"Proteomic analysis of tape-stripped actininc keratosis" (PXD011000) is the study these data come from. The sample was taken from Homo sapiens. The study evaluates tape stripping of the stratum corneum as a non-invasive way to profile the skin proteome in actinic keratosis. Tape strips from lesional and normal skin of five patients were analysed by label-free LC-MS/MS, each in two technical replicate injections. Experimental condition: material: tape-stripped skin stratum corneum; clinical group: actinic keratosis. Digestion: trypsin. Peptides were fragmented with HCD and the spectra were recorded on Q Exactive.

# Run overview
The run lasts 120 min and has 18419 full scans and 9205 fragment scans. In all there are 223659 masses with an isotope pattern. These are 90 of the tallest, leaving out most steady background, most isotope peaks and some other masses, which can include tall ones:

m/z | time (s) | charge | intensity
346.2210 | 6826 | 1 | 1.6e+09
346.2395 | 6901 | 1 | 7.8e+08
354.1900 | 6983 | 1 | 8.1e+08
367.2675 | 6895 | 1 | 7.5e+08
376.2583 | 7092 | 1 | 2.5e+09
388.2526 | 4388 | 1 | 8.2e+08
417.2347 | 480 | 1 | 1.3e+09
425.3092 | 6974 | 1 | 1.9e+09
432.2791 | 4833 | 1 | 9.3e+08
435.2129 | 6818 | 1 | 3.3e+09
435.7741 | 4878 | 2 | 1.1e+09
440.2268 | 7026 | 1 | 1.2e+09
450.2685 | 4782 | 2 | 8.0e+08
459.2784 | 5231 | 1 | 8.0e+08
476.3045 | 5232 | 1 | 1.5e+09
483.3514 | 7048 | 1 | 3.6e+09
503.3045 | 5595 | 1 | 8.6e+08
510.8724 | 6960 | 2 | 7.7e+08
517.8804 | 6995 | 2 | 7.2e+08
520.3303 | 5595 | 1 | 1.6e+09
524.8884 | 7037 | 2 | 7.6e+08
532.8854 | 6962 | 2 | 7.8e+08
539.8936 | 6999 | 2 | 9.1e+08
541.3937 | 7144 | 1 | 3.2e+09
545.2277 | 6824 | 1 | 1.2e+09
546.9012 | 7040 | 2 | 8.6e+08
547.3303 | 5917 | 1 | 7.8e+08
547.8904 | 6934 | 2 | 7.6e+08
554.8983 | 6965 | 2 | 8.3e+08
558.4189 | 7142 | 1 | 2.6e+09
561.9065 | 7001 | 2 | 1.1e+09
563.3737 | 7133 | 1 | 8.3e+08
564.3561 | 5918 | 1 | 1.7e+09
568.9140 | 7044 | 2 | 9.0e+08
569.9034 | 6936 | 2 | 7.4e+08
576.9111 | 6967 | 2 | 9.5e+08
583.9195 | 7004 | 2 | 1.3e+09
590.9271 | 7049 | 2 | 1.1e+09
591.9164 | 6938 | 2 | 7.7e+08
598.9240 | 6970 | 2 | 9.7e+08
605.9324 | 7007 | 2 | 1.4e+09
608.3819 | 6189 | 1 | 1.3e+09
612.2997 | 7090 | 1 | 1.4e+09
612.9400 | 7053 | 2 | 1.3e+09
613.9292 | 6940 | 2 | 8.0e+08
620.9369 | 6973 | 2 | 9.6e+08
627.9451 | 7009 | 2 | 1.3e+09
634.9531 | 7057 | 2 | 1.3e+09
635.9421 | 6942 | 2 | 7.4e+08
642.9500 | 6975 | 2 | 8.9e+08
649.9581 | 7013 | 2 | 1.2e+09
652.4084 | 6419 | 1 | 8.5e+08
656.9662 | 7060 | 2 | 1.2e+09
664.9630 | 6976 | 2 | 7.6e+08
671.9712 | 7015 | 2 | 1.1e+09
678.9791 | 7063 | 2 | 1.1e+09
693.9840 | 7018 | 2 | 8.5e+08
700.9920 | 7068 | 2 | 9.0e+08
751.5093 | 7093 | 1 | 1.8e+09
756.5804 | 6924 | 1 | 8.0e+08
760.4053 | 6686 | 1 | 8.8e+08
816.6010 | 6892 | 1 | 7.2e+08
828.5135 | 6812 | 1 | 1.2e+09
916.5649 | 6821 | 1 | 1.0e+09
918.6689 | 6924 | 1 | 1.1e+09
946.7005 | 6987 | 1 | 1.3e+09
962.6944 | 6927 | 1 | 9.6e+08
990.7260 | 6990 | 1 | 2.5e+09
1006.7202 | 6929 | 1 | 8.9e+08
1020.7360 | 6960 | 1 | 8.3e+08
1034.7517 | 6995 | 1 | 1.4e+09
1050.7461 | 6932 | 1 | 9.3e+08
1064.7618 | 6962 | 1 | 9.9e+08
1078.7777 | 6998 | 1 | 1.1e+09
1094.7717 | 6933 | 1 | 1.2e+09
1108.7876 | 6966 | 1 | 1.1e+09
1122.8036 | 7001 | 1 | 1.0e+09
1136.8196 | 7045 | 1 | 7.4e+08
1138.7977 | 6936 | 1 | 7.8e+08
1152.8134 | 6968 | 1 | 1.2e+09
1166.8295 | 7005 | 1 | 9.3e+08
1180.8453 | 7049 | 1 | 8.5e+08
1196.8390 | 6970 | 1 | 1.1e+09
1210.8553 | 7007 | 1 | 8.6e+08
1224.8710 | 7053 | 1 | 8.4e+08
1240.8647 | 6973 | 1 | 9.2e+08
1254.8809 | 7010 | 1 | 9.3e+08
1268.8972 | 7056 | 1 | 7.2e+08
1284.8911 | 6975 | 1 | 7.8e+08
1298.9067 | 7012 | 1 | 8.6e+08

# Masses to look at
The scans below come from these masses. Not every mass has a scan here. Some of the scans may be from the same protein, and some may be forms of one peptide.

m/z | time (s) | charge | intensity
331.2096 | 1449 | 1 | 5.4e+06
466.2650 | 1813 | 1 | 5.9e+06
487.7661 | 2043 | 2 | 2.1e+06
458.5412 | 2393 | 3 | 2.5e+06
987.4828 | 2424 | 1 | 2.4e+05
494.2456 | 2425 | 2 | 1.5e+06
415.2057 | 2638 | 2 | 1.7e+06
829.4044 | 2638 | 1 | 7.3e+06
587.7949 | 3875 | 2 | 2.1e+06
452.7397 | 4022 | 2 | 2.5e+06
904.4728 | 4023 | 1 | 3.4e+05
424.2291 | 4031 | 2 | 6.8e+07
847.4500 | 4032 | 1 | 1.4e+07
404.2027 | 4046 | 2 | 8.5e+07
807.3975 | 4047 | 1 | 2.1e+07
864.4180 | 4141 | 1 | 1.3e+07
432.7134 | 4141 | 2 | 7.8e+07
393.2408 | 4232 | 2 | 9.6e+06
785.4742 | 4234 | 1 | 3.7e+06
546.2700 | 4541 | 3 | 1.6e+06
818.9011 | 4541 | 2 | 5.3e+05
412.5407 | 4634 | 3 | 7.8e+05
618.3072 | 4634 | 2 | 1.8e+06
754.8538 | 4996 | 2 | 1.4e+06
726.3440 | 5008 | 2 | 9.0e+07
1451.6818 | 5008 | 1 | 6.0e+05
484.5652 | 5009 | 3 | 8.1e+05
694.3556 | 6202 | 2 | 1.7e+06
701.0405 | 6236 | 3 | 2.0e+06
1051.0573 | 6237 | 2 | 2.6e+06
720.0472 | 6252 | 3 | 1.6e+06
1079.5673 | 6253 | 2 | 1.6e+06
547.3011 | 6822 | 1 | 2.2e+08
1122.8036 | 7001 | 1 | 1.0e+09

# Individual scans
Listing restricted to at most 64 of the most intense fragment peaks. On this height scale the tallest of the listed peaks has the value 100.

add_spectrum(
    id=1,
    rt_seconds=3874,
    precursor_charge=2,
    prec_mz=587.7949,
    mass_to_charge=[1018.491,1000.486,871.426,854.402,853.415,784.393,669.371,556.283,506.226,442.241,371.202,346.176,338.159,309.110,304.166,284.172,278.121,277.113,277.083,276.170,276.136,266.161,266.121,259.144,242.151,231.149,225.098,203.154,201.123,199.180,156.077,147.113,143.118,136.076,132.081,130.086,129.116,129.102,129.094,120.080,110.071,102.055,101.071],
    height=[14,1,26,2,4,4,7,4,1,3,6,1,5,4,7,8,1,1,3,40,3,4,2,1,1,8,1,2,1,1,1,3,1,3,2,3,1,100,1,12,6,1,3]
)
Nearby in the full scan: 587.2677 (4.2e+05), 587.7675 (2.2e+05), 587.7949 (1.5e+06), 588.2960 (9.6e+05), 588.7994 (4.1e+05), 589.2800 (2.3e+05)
What each peak is: 129.102 = a1; 276.170 = a2; 871.426 = y8; 1018.491 = y9; 120.080 = immonium F; 284.172 = y2; 304.166 = b2; 669.371 = y6; 371.202 = y3; 110.071 = immonium H; 266.161 = y2-H2O; 784.393 = y7; 556.283 = y5; 853.415 = y8-H2O; 442.241 = y4; 147.113 = y1; 130.086 = y1-NH3; 854.402 = y8-NH3; 1000.486 = y9-H2O; 506.226 = b4; 225.098 = SH internal
Putative peptide: (+57.02)-VFSDINASHK
Confidence in the match: 80%

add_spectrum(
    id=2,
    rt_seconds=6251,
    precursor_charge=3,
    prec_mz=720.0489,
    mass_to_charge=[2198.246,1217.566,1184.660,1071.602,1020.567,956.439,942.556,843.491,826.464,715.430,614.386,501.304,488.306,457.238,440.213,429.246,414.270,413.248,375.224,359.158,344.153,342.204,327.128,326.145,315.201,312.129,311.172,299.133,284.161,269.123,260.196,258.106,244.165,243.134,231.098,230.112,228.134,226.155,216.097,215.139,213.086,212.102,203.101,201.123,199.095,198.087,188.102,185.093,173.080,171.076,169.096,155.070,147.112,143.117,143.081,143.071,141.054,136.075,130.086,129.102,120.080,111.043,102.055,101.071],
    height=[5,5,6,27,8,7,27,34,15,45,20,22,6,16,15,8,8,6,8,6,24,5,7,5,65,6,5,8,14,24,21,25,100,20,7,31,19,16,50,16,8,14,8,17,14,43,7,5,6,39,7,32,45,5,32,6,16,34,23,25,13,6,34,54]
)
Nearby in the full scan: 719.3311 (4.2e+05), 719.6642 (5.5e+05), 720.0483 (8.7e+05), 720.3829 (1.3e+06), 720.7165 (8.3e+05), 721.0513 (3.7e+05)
What each peak is: 244.165 = y2; 315.201 = y3; 101.071 = immonium Q; 216.097 = b2; 147.112 = y1; 715.430 = y7; 198.087 = b2-H2O; 843.491 = y8; 102.055 = immonium E; 230.112 = QT internal; 1071.602 = y10; 942.556 = y9; 129.102 = y1-H2O; 344.153 = b4; 269.123 = b3-H2O; 130.086 = y1-NH3; 501.304 = y5; 243.134 = LE internal; 614.386 = y6; 228.134 = VQ internal; 201.123 = LS internal; 457.238 = b5; 226.155 = y2-H2O; 215.139 = TL internal; 826.464 = y8-NH3; 212.102 = QT-H2O internal; 429.246 = a5; 414.270 = y4; 956.439 = b10-H2O; 169.096 = AP internal; 188.102 = a2; 413.248 = y8-H2O++; 326.145 = b4-H2O; 342.204 = LEV internal
Putative peptide: (+57.02)-GTAGLSQNSTLEVQTLSVAPK
Confidence in the match: 70%

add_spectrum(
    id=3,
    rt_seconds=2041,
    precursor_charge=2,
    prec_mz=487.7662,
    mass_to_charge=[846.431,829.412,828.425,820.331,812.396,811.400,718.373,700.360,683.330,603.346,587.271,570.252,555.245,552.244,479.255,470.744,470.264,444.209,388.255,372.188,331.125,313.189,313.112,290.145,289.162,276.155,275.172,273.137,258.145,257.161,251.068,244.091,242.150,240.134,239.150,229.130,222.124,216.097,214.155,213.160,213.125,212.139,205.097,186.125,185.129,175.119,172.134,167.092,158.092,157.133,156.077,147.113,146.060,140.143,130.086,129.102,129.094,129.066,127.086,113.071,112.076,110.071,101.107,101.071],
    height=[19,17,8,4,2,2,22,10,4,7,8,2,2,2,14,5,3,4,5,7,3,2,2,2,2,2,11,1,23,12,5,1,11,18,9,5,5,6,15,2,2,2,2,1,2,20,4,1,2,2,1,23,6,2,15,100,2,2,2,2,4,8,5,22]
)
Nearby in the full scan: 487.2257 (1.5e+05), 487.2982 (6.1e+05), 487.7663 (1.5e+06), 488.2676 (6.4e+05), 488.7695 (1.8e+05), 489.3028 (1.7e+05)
What each peak is: 129.102 = y1-H2O; 147.113 = y1; 258.145 = y2-NH3; 718.373 = y6; 101.071 = immonium Q; 846.431 = y7; 240.134 = b2-NH3; 829.412 = y7-NH3; 130.086 = y1-NH3; 214.155 = QL-CO internal; 479.255 = parent-NH3++; 257.161 = b2; 242.150 = QL internal; 275.172 = y2; 700.360 = b6; 239.150 = b2-H2O; 828.425 = b7; 372.188 = b3; 603.346 = y5; 216.097 = SQ internal; 101.107 = a1; 388.255 = y3; 444.209 = DSQL internal; 683.330 = b6-NH3; 331.125 = QDS internal; 313.112 = QDS-H2O internal; 811.400 = b7-NH3; 570.252 = b5-NH3; 244.091 = QD internal
Putative peptide: KQDSQLQK
Confidence in the match: 99%

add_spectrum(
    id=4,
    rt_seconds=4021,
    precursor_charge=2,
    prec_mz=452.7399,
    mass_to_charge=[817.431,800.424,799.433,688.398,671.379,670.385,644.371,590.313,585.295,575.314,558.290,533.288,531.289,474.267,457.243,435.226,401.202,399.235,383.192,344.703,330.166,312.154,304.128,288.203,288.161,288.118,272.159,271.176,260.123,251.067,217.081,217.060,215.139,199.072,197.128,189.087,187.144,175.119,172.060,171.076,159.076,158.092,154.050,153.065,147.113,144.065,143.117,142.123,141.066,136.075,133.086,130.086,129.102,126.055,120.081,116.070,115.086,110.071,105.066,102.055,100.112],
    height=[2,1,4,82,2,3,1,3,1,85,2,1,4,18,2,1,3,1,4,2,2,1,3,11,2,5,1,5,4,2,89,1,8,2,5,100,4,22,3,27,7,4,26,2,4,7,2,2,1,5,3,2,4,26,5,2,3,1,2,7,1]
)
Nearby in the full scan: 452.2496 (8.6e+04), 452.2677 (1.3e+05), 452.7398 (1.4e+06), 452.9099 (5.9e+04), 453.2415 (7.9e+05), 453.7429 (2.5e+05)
What each peak is: 189.087 = a2; 217.081 = b2; 575.314 = y4; 688.398 = y5; 175.119 = y1; 474.267 = y3; 288.203 = y2; 215.139 = IT internal; 102.055 = immonium E; 288.118 = TE(+57.02) internal; 197.128 = IT-H2O internal; 271.176 = y2-NH3; 158.092 = y1-NH3; 383.192 = ITE(+57.02)-H2O internal; 799.433 = y6-H2O; 260.123 = TE(+57.02)-CO internal; 187.144 = IT-CO internal; 401.202 = ITE(+57.02) internal; 670.385 = y5-H2O; 288.161 = y4++; 330.166 = b3; 199.072 = b2-H2O; 558.290 = y4-NH3; 457.243 = y3-NH3; 344.703 = y5++; 312.154 = b3-H2O
Putative peptide: SEITE(+57.02)LR
Confidence in the match: 90%

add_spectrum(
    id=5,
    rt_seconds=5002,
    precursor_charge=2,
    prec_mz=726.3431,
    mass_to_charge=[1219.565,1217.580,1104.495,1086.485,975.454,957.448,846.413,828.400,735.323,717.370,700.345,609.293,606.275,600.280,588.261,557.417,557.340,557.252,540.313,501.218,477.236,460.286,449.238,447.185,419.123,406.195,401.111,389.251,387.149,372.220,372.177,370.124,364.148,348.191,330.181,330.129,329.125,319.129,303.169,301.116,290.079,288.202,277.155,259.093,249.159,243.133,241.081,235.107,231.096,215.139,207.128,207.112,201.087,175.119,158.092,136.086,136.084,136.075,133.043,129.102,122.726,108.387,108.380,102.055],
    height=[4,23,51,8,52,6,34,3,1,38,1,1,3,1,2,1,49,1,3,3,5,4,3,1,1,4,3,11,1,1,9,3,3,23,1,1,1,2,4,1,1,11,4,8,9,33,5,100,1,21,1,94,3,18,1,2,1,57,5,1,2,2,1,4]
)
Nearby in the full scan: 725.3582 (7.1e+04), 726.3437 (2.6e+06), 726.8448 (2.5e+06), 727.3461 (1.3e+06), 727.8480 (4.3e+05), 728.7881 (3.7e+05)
What each peak is: 235.107 = b2; 207.112 = a2; 136.075 = immonium Y; 975.454 = y8; 1104.495 = y9; 557.340 = y5; 717.370 = y6; 846.413 = y7; 243.133 = LE internal; 1217.580 = y10; 348.191 = b3; 215.139 = TL internal; 175.119 = y1; 288.202 = y2; 389.251 = y3; 372.177 = LEE internal; 249.159 = YL-CO internal; 1086.485 = y9-H2O; 259.093 = EE internal; 957.448 = y8-H2O; 133.043 = immonium C(cam); 241.081 = EE-H2O internal; 477.236 = b4; 277.155 = YL internal; 460.286 = y4; 406.195 = YLE internal; 102.055 = immonium E; 540.313 = y5-NH3; 828.400 = y7-H2O; 449.238 = a4; 401.111 = EEC(+57.02)-H2O internal; 501.218 = LEEE internal; 606.275 = b5; 588.261 = b5-H2O; 419.123 = EEC(+57.02) internal; 231.096 = EE-CO internal; 609.293 = y10++; 372.220 = y3-NH3; 329.125 = C(+57.02)PA internal; 330.181 = b3-H2O; 700.345 = y6-NH3; 290.079 = EC(+57.02) internal; 735.323 = b6; 158.092 = y1-NH3
Putative peptide: AYLEEEC(+57.02)PATLR
Confidence in the match: 99%

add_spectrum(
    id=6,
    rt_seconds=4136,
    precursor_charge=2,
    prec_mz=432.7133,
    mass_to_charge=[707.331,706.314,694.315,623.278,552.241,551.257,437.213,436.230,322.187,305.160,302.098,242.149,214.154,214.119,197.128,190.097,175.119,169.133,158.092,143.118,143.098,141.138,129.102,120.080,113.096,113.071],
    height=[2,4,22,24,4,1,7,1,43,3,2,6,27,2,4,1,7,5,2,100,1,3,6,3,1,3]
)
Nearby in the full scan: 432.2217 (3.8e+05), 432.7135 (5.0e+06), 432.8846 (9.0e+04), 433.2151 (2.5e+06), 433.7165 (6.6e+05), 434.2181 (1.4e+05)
What each peak is: 143.118 = a1; 322.187 = y2; 214.154 = a2; 623.278 = y5; 694.315 = y6; 175.119 = y1; 437.213 = y3; 242.149 = b2; 552.241 = y4; 120.080 = immonium F; 305.160 = y2-NH3; 158.092 = y1-NH3; 302.098 = ADD internal
Putative peptide: (+57.02)-LAADDFR
Confidence in the match: 90%

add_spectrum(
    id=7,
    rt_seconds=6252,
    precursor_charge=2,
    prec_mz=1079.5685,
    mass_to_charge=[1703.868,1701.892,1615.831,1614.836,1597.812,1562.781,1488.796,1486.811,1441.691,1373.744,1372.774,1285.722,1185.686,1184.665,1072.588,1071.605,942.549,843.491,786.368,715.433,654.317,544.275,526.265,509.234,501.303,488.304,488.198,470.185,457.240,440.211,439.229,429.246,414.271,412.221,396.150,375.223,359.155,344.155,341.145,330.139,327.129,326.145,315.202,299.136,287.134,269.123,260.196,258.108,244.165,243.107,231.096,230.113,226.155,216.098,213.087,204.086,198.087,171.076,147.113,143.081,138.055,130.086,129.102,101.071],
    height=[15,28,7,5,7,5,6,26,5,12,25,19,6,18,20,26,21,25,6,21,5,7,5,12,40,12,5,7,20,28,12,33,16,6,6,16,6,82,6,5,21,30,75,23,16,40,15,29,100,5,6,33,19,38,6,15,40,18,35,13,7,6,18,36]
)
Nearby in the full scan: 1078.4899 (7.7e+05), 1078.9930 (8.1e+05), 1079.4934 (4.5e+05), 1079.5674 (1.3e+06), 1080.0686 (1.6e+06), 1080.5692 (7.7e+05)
What each peak is: 244.165 = y2; 344.155 = b4; 315.202 = y3; 269.123 = b3-H2O; 501.303 = y5; 198.087 = b2-H2O; 216.098 = b2; 101.071 = immonium Q; 147.113 = y1; 230.113 = QT internal; 429.246 = a5; 326.145 = b4-H2O; 1701.892 = y16; 1486.811 = y14; 1071.605 = y10; 1372.774 = y13; 843.491 = y8; 715.433 = y7; 457.240 = b5; 1285.722 = y12; 226.155 = y2-H2O; 129.102 = y1-H2O; 287.134 = b3; 414.271 = y4; 439.229 = b5-H2O; 544.275 = b6; 130.086 = y1-NH3; 786.368 = b8; 243.107 = QN internal; 654.317 = b7-H2O; 330.139 = SQN internal; 526.265 = b6-H2O
Putative peptide: (+57.02)-GTAGLSQNSTLEVQTLSVAPK
Confidence in the match: 55%

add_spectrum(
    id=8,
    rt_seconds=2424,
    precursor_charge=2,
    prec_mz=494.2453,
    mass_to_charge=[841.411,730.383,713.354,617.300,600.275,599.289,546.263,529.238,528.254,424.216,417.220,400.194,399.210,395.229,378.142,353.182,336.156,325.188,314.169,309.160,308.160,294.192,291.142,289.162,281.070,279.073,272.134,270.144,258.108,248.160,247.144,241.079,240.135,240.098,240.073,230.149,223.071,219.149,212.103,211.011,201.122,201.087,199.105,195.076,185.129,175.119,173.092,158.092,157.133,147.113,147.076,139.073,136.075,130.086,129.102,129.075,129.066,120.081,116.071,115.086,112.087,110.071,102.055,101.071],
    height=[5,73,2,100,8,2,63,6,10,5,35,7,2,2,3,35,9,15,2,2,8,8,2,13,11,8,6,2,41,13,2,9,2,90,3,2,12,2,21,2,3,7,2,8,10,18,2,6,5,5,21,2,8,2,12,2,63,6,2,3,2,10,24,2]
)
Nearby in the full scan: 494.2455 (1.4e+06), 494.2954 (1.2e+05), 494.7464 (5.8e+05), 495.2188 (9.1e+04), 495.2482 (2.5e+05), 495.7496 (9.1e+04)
What each peak is: 617.300 = y5; 240.098 = b2-H2O; 730.383 = y6; 546.263 = y4; 258.108 = b2; 417.220 = y3; 353.182 = b3-H2O; 102.055 = a1; 175.119 = y1; 289.162 = y2; 528.254 = y4-H2O; 185.129 = LA internal; 241.079 = b2-NH3; 600.275 = y5-NH3; 400.194 = y3-NH3; 201.087 = AE internal; 158.092 = y1-NH3; 529.238 = y4-NH3; 272.134 = y2-NH3; 157.133 = LA-CO internal; 424.216 = b4-H2O; 841.411 = y7-NH3; 399.210 = y3-H2O; 112.087 = immonium R-NH3; 599.289 = y5-H2O; 314.169 = LAE internal; 713.354 = y6-NH3; 101.071 = immonium Q; 173.092 = AE-CO internal
Putative peptide: EQLAEQNR
Confidence in the match: 99%

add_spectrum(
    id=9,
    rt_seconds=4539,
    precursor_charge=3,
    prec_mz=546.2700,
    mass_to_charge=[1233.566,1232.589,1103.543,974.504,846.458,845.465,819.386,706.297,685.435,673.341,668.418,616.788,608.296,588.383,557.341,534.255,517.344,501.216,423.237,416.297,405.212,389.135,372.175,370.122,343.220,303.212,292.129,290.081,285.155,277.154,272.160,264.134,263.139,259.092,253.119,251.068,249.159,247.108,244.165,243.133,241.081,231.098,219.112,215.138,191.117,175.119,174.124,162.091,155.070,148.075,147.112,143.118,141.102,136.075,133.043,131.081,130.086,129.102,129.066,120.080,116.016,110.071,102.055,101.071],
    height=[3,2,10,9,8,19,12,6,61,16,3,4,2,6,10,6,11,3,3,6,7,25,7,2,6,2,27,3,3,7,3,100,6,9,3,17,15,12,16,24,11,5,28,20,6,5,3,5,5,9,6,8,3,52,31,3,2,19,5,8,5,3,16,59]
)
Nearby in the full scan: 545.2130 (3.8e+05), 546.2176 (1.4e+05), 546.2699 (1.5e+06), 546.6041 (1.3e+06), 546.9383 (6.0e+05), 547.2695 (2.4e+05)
What each peak is: 264.134 = a2; 685.435 = y6; 101.071 = a1; 136.075 = immonium Y; 133.043 = immonium C(cam); 292.129 = b2; 243.133 = LE internal; 215.138 = TL internal; 845.465 = y7; 129.102 = y1-H2O; 673.341 = y11++; 102.055 = immonium E; 249.159 = YL-CO internal; 517.344 = y4; 241.081 = EE-H2O internal; 1103.543 = y9; 974.504 = y8; 259.092 = EE internal; 372.175 = LEE internal; 405.212 = b3; 277.154 = YL internal; 147.112 = y1; 588.383 = y5; 416.297 = y3; 343.220 = y6++; 534.255 = b4; 129.066 = b1; 231.098 = EE-CO internal; 501.216 = LEEE internal; 290.081 = EC(+57.02) internal; 423.237 = y7++; 1232.589 = y10; 303.212 = y2; 130.086 = y1-NH3
Putative peptide: (+57.02)-AYLEEEC(+57.02)PATLRK
Confidence in the match: 85%

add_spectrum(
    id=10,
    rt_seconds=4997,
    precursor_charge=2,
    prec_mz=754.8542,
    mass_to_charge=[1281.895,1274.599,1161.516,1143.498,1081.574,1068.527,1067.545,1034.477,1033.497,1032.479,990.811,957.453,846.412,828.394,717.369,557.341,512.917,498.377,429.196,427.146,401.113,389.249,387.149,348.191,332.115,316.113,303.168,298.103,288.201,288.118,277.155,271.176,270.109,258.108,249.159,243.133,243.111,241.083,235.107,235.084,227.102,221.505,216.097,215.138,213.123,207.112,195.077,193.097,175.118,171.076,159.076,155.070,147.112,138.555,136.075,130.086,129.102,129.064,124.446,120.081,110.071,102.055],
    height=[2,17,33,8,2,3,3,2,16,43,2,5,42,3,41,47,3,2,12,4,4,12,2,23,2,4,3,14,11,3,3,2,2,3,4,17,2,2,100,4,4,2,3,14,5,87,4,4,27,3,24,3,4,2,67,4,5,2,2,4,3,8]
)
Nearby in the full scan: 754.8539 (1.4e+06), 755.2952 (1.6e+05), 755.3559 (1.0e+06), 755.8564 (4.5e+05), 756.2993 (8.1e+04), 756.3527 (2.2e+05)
Compared with scan 5, this peptide measures about 57.02 Da heavier. The peaks in common include that scan's b2, b3, y1, y2, y3, y5, y6 and y7. Moved by the same mass: scan 5's y8 to 1032.479, y9 to 1161.516, y10 to 1274.599.
What each peak is: 235.107 = b2; 207.112 = a2; 136.075 = immonium Y; 557.341 = y5; 1032.479 = y8; 846.412 = y7; 717.369 = y6; 1161.516 = y9; 175.118 = y1; 348.191 = b3; 243.133 = LE internal; 1274.599 = y10; 298.103 = EE(+57.02)-H2O internal; 215.138 = TL internal; 389.249 = y3; 429.196 = LEE(+57.02) internal; 288.201 = y2; 102.055 = immonium E; 1143.498 = y9-H2O; 316.113 = EE(+57.02) internal; 249.159 = YL-CO internal; 277.155 = YL internal; 288.118 = EE(+57.02)-CO internal; 828.394 = y7-H2O; 271.176 = y2-NH3
Putative peptide: AYLEE(+57.02)EC(+57.02)PATLR
Confidence in the match: 70%

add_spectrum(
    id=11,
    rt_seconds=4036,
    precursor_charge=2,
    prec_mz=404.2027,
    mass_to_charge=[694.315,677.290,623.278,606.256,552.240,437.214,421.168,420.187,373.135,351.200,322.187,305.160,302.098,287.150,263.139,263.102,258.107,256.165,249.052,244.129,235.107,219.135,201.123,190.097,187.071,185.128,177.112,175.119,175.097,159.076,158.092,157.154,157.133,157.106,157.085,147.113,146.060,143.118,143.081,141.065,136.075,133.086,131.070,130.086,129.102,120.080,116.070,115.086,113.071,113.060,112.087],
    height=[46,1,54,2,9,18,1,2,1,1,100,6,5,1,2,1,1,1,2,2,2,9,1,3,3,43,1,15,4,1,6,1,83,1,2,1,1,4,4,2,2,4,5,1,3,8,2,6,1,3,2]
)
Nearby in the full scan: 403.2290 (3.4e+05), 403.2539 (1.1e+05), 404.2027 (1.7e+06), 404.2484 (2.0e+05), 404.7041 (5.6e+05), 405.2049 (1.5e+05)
Relative to scan 6, this peptide measures about 57.02 Da lighter. The peaks in common include scan 6's y1, y2, y3, y4, y5 and y6. Shifted by that mass: scan 6's b2 to 185.128.
What each peak is: 322.187 = y2; 157.133 = a2; 623.278 = y5; 694.315 = y6; 185.128 = b2; 437.214 = y3; 175.119 = y1; 552.240 = y4; 120.080 = immonium F; 305.160 = y2-NH3; 115.086 = AA-CO internal; 158.092 = y1-NH3; 302.098 = ADD internal; 143.081 = AA internal; 187.071 = AD internal; 235.107 = DF-CO internal; 420.187 = y3-NH3; 606.256 = y5-NH3; 112.087 = immonium R-NH3; 157.106 = y1-H2O; 677.290 = y6-NH3; 159.076 = AD-CO internal; 256.165 = b3; 258.107 = AAD internal; 373.135 = AADD internal; 263.102 = DF internal
Putative peptide: LAADDFR
Confidence in the match: 99%

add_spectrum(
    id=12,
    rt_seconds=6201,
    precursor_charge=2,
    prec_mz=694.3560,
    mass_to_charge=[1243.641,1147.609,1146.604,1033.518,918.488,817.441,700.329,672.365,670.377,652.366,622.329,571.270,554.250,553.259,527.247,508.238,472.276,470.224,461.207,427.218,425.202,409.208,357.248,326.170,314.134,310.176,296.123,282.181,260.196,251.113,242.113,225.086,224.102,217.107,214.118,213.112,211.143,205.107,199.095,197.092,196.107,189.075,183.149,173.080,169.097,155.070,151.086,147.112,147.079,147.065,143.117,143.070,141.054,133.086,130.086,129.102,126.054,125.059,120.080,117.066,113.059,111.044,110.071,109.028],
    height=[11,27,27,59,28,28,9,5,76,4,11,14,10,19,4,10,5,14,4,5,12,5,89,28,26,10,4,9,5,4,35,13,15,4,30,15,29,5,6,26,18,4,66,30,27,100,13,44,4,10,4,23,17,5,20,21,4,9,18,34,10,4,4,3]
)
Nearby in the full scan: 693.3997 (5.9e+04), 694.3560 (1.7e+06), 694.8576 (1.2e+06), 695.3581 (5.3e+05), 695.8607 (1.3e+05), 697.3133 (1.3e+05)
What each peak is: 357.248 = y3; 670.377 = y6; 183.149 = PI-CO internal; 1033.518 = y9; 147.112 = y1; 242.113 = b2; 117.066 = a1; 214.118 = a2; 211.143 = PI internal; 817.441 = y7; 918.488 = y8; 326.170 = PID internal; 1147.609 = y10 isotope; 1146.604 = y10; 314.134 = PTD internal; 129.102 = y1-H2O; 130.086 = y1-NH3; 553.259 = b5-H2O; 120.080 = immonium F; 224.102 = b2-H2O; 470.224 = b4; 571.270 = b5; 1243.641 = y11; 622.329 = y11++; 700.329 = b6-H2O; 472.276 = y4; 427.218 = PIDT internal; 260.196 = y2; 296.123 = PTD-H2O internal; 652.366 = y6-H2O
Putative peptide: (+57.02)-SPIDTFPTDPIK
Confidence in the match: 85%

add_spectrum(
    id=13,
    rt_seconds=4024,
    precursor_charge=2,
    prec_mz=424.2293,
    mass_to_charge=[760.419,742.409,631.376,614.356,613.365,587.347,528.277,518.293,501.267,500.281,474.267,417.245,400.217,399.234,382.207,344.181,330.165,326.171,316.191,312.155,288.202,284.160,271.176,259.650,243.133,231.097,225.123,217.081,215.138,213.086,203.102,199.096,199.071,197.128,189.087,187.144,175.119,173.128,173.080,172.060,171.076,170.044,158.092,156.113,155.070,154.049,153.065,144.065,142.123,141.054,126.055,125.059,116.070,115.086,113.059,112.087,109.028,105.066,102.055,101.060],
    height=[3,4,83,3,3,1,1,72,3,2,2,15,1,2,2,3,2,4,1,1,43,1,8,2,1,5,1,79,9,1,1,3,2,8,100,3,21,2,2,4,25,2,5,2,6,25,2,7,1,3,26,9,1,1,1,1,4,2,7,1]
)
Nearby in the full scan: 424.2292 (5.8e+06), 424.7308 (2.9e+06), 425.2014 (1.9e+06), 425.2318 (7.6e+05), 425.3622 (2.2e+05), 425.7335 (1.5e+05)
Against scan 4, the neutral mass is about 57.02 Da lighter. Recurring here: that scan's b2, b3, y1 and y2. Shifted by that mass, divided by the ion's charge: scan 4's y3 to 417.245, y4 to 518.293, y4++ to 259.650, y5 to 631.376, y5++ to 316.191.
What each peak is: 189.087 = a2; 631.376 = y5; 217.081 = b2; 518.293 = y4; 288.202 = y2; 175.119 = y1; 417.245 = y3; 215.138 = IT internal; 271.176 = y2-NH3; 197.128 = IT-H2O internal; 102.055 = immonium E; 158.092 = y1-NH3; 231.097 = TE internal; 742.409 = y6-H2O; 326.171 = EIT-H2O internal; 613.365 = y5-H2O; 187.144 = IT-CO internal; 760.419 = y6; 344.181 = EIT internal; 614.356 = y5-NH3; 501.267 = y4-NH3; 199.071 = b2-H2O; 330.165 = b3; 500.281 = y4-H2O; 399.234 = y3-H2O; 259.650 = y4++; 316.191 = y5++; 225.123 = EI-H2O internal; 203.102 = TE-CO internal; 243.133 = EI internal; 400.217 = y3-NH3; 112.087 = immonium R-NH3; 312.155 = b3-H2O; 213.086 = TE-H2O internal
Putative peptide: SEITELR
Confidence in the match: 99%

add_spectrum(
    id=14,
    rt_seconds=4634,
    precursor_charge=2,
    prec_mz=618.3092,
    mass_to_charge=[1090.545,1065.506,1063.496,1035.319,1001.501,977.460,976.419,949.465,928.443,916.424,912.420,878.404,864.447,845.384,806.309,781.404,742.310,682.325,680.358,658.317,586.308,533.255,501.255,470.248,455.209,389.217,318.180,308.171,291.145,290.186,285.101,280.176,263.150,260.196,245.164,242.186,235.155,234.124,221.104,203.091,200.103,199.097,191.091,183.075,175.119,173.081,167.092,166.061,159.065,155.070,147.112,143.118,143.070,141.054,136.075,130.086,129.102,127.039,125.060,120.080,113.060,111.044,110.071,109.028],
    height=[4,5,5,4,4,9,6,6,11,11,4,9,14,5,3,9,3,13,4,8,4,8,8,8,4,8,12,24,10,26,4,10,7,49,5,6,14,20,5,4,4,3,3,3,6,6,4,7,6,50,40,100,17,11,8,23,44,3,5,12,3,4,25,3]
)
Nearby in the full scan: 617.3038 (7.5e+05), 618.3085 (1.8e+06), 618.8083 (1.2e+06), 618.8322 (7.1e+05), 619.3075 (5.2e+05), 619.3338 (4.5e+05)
What each peak is: 143.118 = a1; 260.196 = y2; 129.102 = y1-H2O; 147.112 = y1; 110.071 = immonium H; 308.171 = b2; 130.086 = y1-NH3; 864.447 = y8-CH4SO; 120.080 = immonium F; 928.443 = y8; 280.176 = a2; 781.404 = y7; 533.255 = y9++; 501.255 = y9-CH4SO++; 242.186 = y2-H2O; 976.419 = b8; 1065.506 = y9; 285.101 = HM(+15.99) internal; 455.209 = b3; 1001.501 = y9-CH4SO; 912.420 = b8-CH4SO; 680.358 = y6; 586.308 = parent-CH4SO++
Putative peptide: (+57.02)-LHM(+15.99)TGTFDLK
Confidence in the match: 85%

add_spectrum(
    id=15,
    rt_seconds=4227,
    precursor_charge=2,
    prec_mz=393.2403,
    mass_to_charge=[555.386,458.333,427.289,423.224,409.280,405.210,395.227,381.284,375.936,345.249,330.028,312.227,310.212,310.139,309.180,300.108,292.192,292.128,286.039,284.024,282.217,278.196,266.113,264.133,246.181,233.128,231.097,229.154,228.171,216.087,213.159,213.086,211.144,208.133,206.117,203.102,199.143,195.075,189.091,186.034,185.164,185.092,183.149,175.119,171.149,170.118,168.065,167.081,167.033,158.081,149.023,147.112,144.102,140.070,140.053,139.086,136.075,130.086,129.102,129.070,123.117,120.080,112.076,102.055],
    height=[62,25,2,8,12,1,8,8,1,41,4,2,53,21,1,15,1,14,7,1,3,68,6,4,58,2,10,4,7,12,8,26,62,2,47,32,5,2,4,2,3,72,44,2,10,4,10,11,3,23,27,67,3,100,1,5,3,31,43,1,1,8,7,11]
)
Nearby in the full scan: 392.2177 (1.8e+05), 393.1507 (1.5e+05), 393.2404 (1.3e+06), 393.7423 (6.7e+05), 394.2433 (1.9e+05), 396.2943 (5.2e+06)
What each peak is: 278.196 = y5++; 147.112 = y1; 555.386 = y5; 211.144 = PL internal; 246.181 = y2; 310.212 = PLV internal; 183.149 = PL-CO internal; 129.102 = y1-H2O; 345.249 = y3; 203.102 = a2; 130.086 = y1-NH3; 213.086 = b2-H2O; 458.333 = y4; 310.139 = b3-H2O; 409.280 = PLVV internal; 102.055 = a1; 171.149 = VV-CO internal; 231.097 = b2; 423.224 = b4-H2O; 213.159 = LV internal; 228.171 = y2-H2O; 199.143 = VV internal; 229.154 = y2-NH3; 185.164 = LV-CO internal; 312.227 = LVV internal
Putative peptide: ETPLVVK
Confidence in the match: 99%

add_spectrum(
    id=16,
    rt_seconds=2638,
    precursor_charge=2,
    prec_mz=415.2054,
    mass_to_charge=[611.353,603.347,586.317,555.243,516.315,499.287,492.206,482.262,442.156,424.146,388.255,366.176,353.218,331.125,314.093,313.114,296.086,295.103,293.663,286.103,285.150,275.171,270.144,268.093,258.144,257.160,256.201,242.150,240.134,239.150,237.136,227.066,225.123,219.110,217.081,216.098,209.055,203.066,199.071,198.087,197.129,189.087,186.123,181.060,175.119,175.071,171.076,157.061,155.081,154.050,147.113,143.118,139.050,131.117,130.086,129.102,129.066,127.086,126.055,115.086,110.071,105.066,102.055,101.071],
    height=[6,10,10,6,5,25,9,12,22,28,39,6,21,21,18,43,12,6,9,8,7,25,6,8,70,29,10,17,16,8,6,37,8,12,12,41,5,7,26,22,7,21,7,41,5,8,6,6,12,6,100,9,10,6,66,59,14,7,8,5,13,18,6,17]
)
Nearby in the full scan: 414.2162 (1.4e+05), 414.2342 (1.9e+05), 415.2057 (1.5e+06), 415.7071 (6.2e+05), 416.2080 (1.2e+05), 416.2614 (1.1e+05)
Relative to scan 3, the neutral mass is about 145.12 Da lighter. Recurring here: that scan's y1, y2, y3 and y5. Moved by the same mass: that scan's b3 to 227.066 (b2 here), b6 to 555.243 (b5 here).
What each peak is: 147.113 = y1; 258.144 = y2-NH3; 130.086 = y1-NH3; 129.102 = y1-H2O; 313.114 = DSQ-H2O internal; 216.098 = SQ internal; 388.255 = y3; 227.066 = b2; 257.160 = y2-H2O; 424.146 = b4-H2O; 199.071 = a2; 499.287 = y4-NH3; 275.171 = y2; 442.156 = b4; 198.087 = SQ-H2O internal; 331.125 = DSQ internal; 101.071 = immonium Q; 242.150 = QL internal; 296.086 = b3-H2O; 603.347 = y5; 586.317 = y5-NH3; 293.663 = y5-NH3++; 286.103 = a3; 175.071 = DS-CO internal; 203.066 = DS internal; 555.243 = b5; 209.055 = b2-H2O; 516.315 = y4
Putative peptide: (-17.03)-QDSQLQK
Confidence in the match: 99%

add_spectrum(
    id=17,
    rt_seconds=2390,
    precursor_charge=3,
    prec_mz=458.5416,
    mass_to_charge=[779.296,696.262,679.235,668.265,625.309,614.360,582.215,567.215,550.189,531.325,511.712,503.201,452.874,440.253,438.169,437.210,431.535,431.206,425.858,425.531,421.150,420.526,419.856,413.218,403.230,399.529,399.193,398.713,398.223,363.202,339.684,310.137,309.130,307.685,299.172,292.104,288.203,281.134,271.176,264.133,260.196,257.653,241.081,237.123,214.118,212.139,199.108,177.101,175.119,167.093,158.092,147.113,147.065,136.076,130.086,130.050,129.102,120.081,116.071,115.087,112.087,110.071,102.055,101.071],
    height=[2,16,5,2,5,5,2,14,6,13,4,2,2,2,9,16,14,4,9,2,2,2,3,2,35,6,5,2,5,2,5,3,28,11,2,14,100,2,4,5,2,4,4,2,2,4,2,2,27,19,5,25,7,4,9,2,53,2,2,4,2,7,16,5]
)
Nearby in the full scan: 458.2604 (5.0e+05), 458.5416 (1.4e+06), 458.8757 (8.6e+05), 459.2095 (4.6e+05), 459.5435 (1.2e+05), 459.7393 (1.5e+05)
What each peak is: 288.203 = y2; 403.230 = y3; 309.130 = b2; 175.119 = y1; 437.210 = parent-CH4SO+++; 102.055 = immonium E; 696.262 = b5; 567.215 = b4; 292.104 = b2-NH3; 531.325 = y4; 307.685 = y5-CH4SO++; 438.169 = b3; 110.071 = immonium H; 550.189 = b4-NH3; 614.360 = y5-CH4SO; 158.092 = y1-NH3; 339.684 = y5++; 679.235 = b5-NH3; 257.653 = y4-NH3++; 271.176 = y2-NH3; 779.296 = b6-CH4SO; 668.265 = a5; 112.087 = immonium R-NH3; 281.134 = a2; 421.150 = b3-NH3
Putative peptide: (+57.02)-NHEEEM(+15.99)KDLR
Confidence in the match: 65%
Next best: NH(+57.02)EEEM(+15.99)KDLR (prob. 10%)

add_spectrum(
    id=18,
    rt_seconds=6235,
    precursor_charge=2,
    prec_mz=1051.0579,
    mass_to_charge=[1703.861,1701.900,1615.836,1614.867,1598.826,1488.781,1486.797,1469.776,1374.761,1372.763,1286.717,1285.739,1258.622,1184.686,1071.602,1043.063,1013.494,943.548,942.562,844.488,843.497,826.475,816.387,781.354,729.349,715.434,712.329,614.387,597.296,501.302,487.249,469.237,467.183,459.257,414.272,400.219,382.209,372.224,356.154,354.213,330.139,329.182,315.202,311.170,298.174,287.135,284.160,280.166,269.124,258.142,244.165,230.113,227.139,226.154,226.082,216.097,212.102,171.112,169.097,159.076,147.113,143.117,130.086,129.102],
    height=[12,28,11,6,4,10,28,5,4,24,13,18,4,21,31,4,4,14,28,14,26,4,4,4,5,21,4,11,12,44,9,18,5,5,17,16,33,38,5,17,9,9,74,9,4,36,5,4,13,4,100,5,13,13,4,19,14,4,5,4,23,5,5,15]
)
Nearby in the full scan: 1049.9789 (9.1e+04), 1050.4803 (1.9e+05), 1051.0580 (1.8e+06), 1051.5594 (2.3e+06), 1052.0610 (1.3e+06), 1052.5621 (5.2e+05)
What each peak is: 244.165 = y2; 315.202 = y3; 501.302 = y5; 372.224 = a5; 287.135 = b4; 382.209 = b5-H2O; 1071.602 = y10; 942.562 = y9; 1486.797 = y14; 1701.900 = y16; 843.497 = y8; 1372.763 = y13; 147.113 = y1; 1184.686 = y11; 715.434 = y7; 216.097 = SQ internal; 469.237 = b6-H2O; 1285.739 = y12; 414.272 = y4; 400.219 = b5; 129.102 = y1-H2O; 212.102 = b3-H2O; 269.124 = b4-H2O; 226.154 = y2-H2O; 227.139 = y2-NH3; 597.296 = b7-H2O; 614.387 = y6; 487.249 = b6; 311.170 = LSQ-H2O internal; 330.139 = SQN internal; 329.182 = LSQ internal; 1614.867 = y15; 230.113 = b3; 143.117 = GL-CO internal; 130.086 = y1-NH3; 169.097 = AP internal; 729.349 = b8; 1469.776 = y14-NH3; 459.257 = a6; 826.475 = y8-NH3; 1258.622 = b13; 298.174 = y3-NH3; 171.112 = GL internal; 712.329 = b8-NH3; 816.387 = b9; 1013.494 = b11-NH3; 159.076 = b2
Putative peptide: GTAGLSQNSTLEVQTLSVAPK
Confidence in the match: 99%

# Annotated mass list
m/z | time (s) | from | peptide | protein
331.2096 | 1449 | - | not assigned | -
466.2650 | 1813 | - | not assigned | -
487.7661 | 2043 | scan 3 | KQDSQLQK | AZGP1
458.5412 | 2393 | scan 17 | (+57.02)-NHEEEM(+15.99)KDLR (uncertain) | KRT10 (or a close relative), if the peptide is right
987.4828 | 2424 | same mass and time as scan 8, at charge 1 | EQLAEQNR | KRT10 (or a close relative)
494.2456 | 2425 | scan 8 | EQLAEQNR | KRT10 (or a close relative)
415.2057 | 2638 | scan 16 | (-17.03)-QDSQLQK | AZGP1
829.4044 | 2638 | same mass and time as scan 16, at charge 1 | (-17.03)-QDSQLQK | AZGP1
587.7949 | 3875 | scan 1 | (+57.02)-VFSDINASHK (uncertain) | SERPINB7, if the peptide is right
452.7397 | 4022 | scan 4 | SEITE(+57.02)LR | KRT10 (or a close relative)
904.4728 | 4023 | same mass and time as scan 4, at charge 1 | SEITE(+57.02)LR | KRT10 (or a close relative)
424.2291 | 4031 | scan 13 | SEITELR | KRT10 (or a close relative)
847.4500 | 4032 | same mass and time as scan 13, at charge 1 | SEITELR | KRT10 (or a close relative)
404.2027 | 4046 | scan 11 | LAADDFR | KRT10 (or a close relative)
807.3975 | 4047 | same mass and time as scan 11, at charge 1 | LAADDFR | KRT10 (or a close relative)
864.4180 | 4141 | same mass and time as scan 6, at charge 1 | (+57.02)-LAADDFR | KRT10 (or a close relative)
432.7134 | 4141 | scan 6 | (+57.02)-LAADDFR | KRT10 (or a close relative)
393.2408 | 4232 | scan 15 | ETPLVVK | SERPINA12 (or a close relative)
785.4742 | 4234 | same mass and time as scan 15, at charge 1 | ETPLVVK | SERPINA12 (or a close relative)
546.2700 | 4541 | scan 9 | (+57.02)-AYLEEEC(+57.02)PATLRK | AZGP1
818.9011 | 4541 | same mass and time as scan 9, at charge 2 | (+57.02)-AYLEEEC(+57.02)PATLRK | AZGP1
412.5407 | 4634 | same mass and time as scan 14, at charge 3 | (+57.02)-LHM(+15.99)TGTFDLK | SERPINA12
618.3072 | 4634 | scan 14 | (+57.02)-LHM(+15.99)TGTFDLK | SERPINA12
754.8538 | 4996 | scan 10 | AYLEE(+57.02)EC(+57.02)PATLR (uncertain) | AZGP1, if the peptide is right
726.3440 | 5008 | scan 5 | AYLEEEC(+57.02)PATLR | AZGP1
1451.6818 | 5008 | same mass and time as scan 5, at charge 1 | AYLEEEC(+57.02)PATLR | AZGP1
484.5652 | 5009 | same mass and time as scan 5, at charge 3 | AYLEEEC(+57.02)PATLR | AZGP1
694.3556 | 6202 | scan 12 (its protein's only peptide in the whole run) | (+57.02)-SPIDTFPTDPIK | ACP3 (rests on one peptide)
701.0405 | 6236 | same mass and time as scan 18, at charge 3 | GTAGLSQNSTLEVQTLSVAPK | GSDMA
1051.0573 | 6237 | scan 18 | GTAGLSQNSTLEVQTLSVAPK | GSDMA
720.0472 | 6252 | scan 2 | (+57.02)-GTAGLSQNSTLEVQTLSVAPK (uncertain) | GSDMA, if the peptide is right
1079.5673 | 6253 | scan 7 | (+57.02)-GTAGLSQNSTLEVQTLSVAPK (uncertain) | GSDMA, if the peptide is right
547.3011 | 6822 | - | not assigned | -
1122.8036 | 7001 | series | likely a PEG-type polymer or detergent, one of a series with steps of C2H4O | -

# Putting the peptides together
- Scans 3, 5, 9 and 16: 4 peptides of Zinc-alpha-2-glycoprotein (AZGP1, P25311). These scans cover residues 84-91 and 180-192 of its 298 residues. Scan 10 may belong here too.
- Scans 4, 6, 8, 11 and 13: 3 peptides of Keratin, type I cytoskeletal 10 (KRT10, P13645). These scans cover residues 229-235, 326-333 and 363-369 of its 584 residues. 2 of the peptides could also come from a close relative. Scan 17 may belong here too.
- Scans 14 and 15: 2 peptides of Serpin A12 (SERPINA12, Q8IW75). These scans cover residues 311-320 and 379-385 of its 414 residues. 1 of the peptides could also come from a close relative.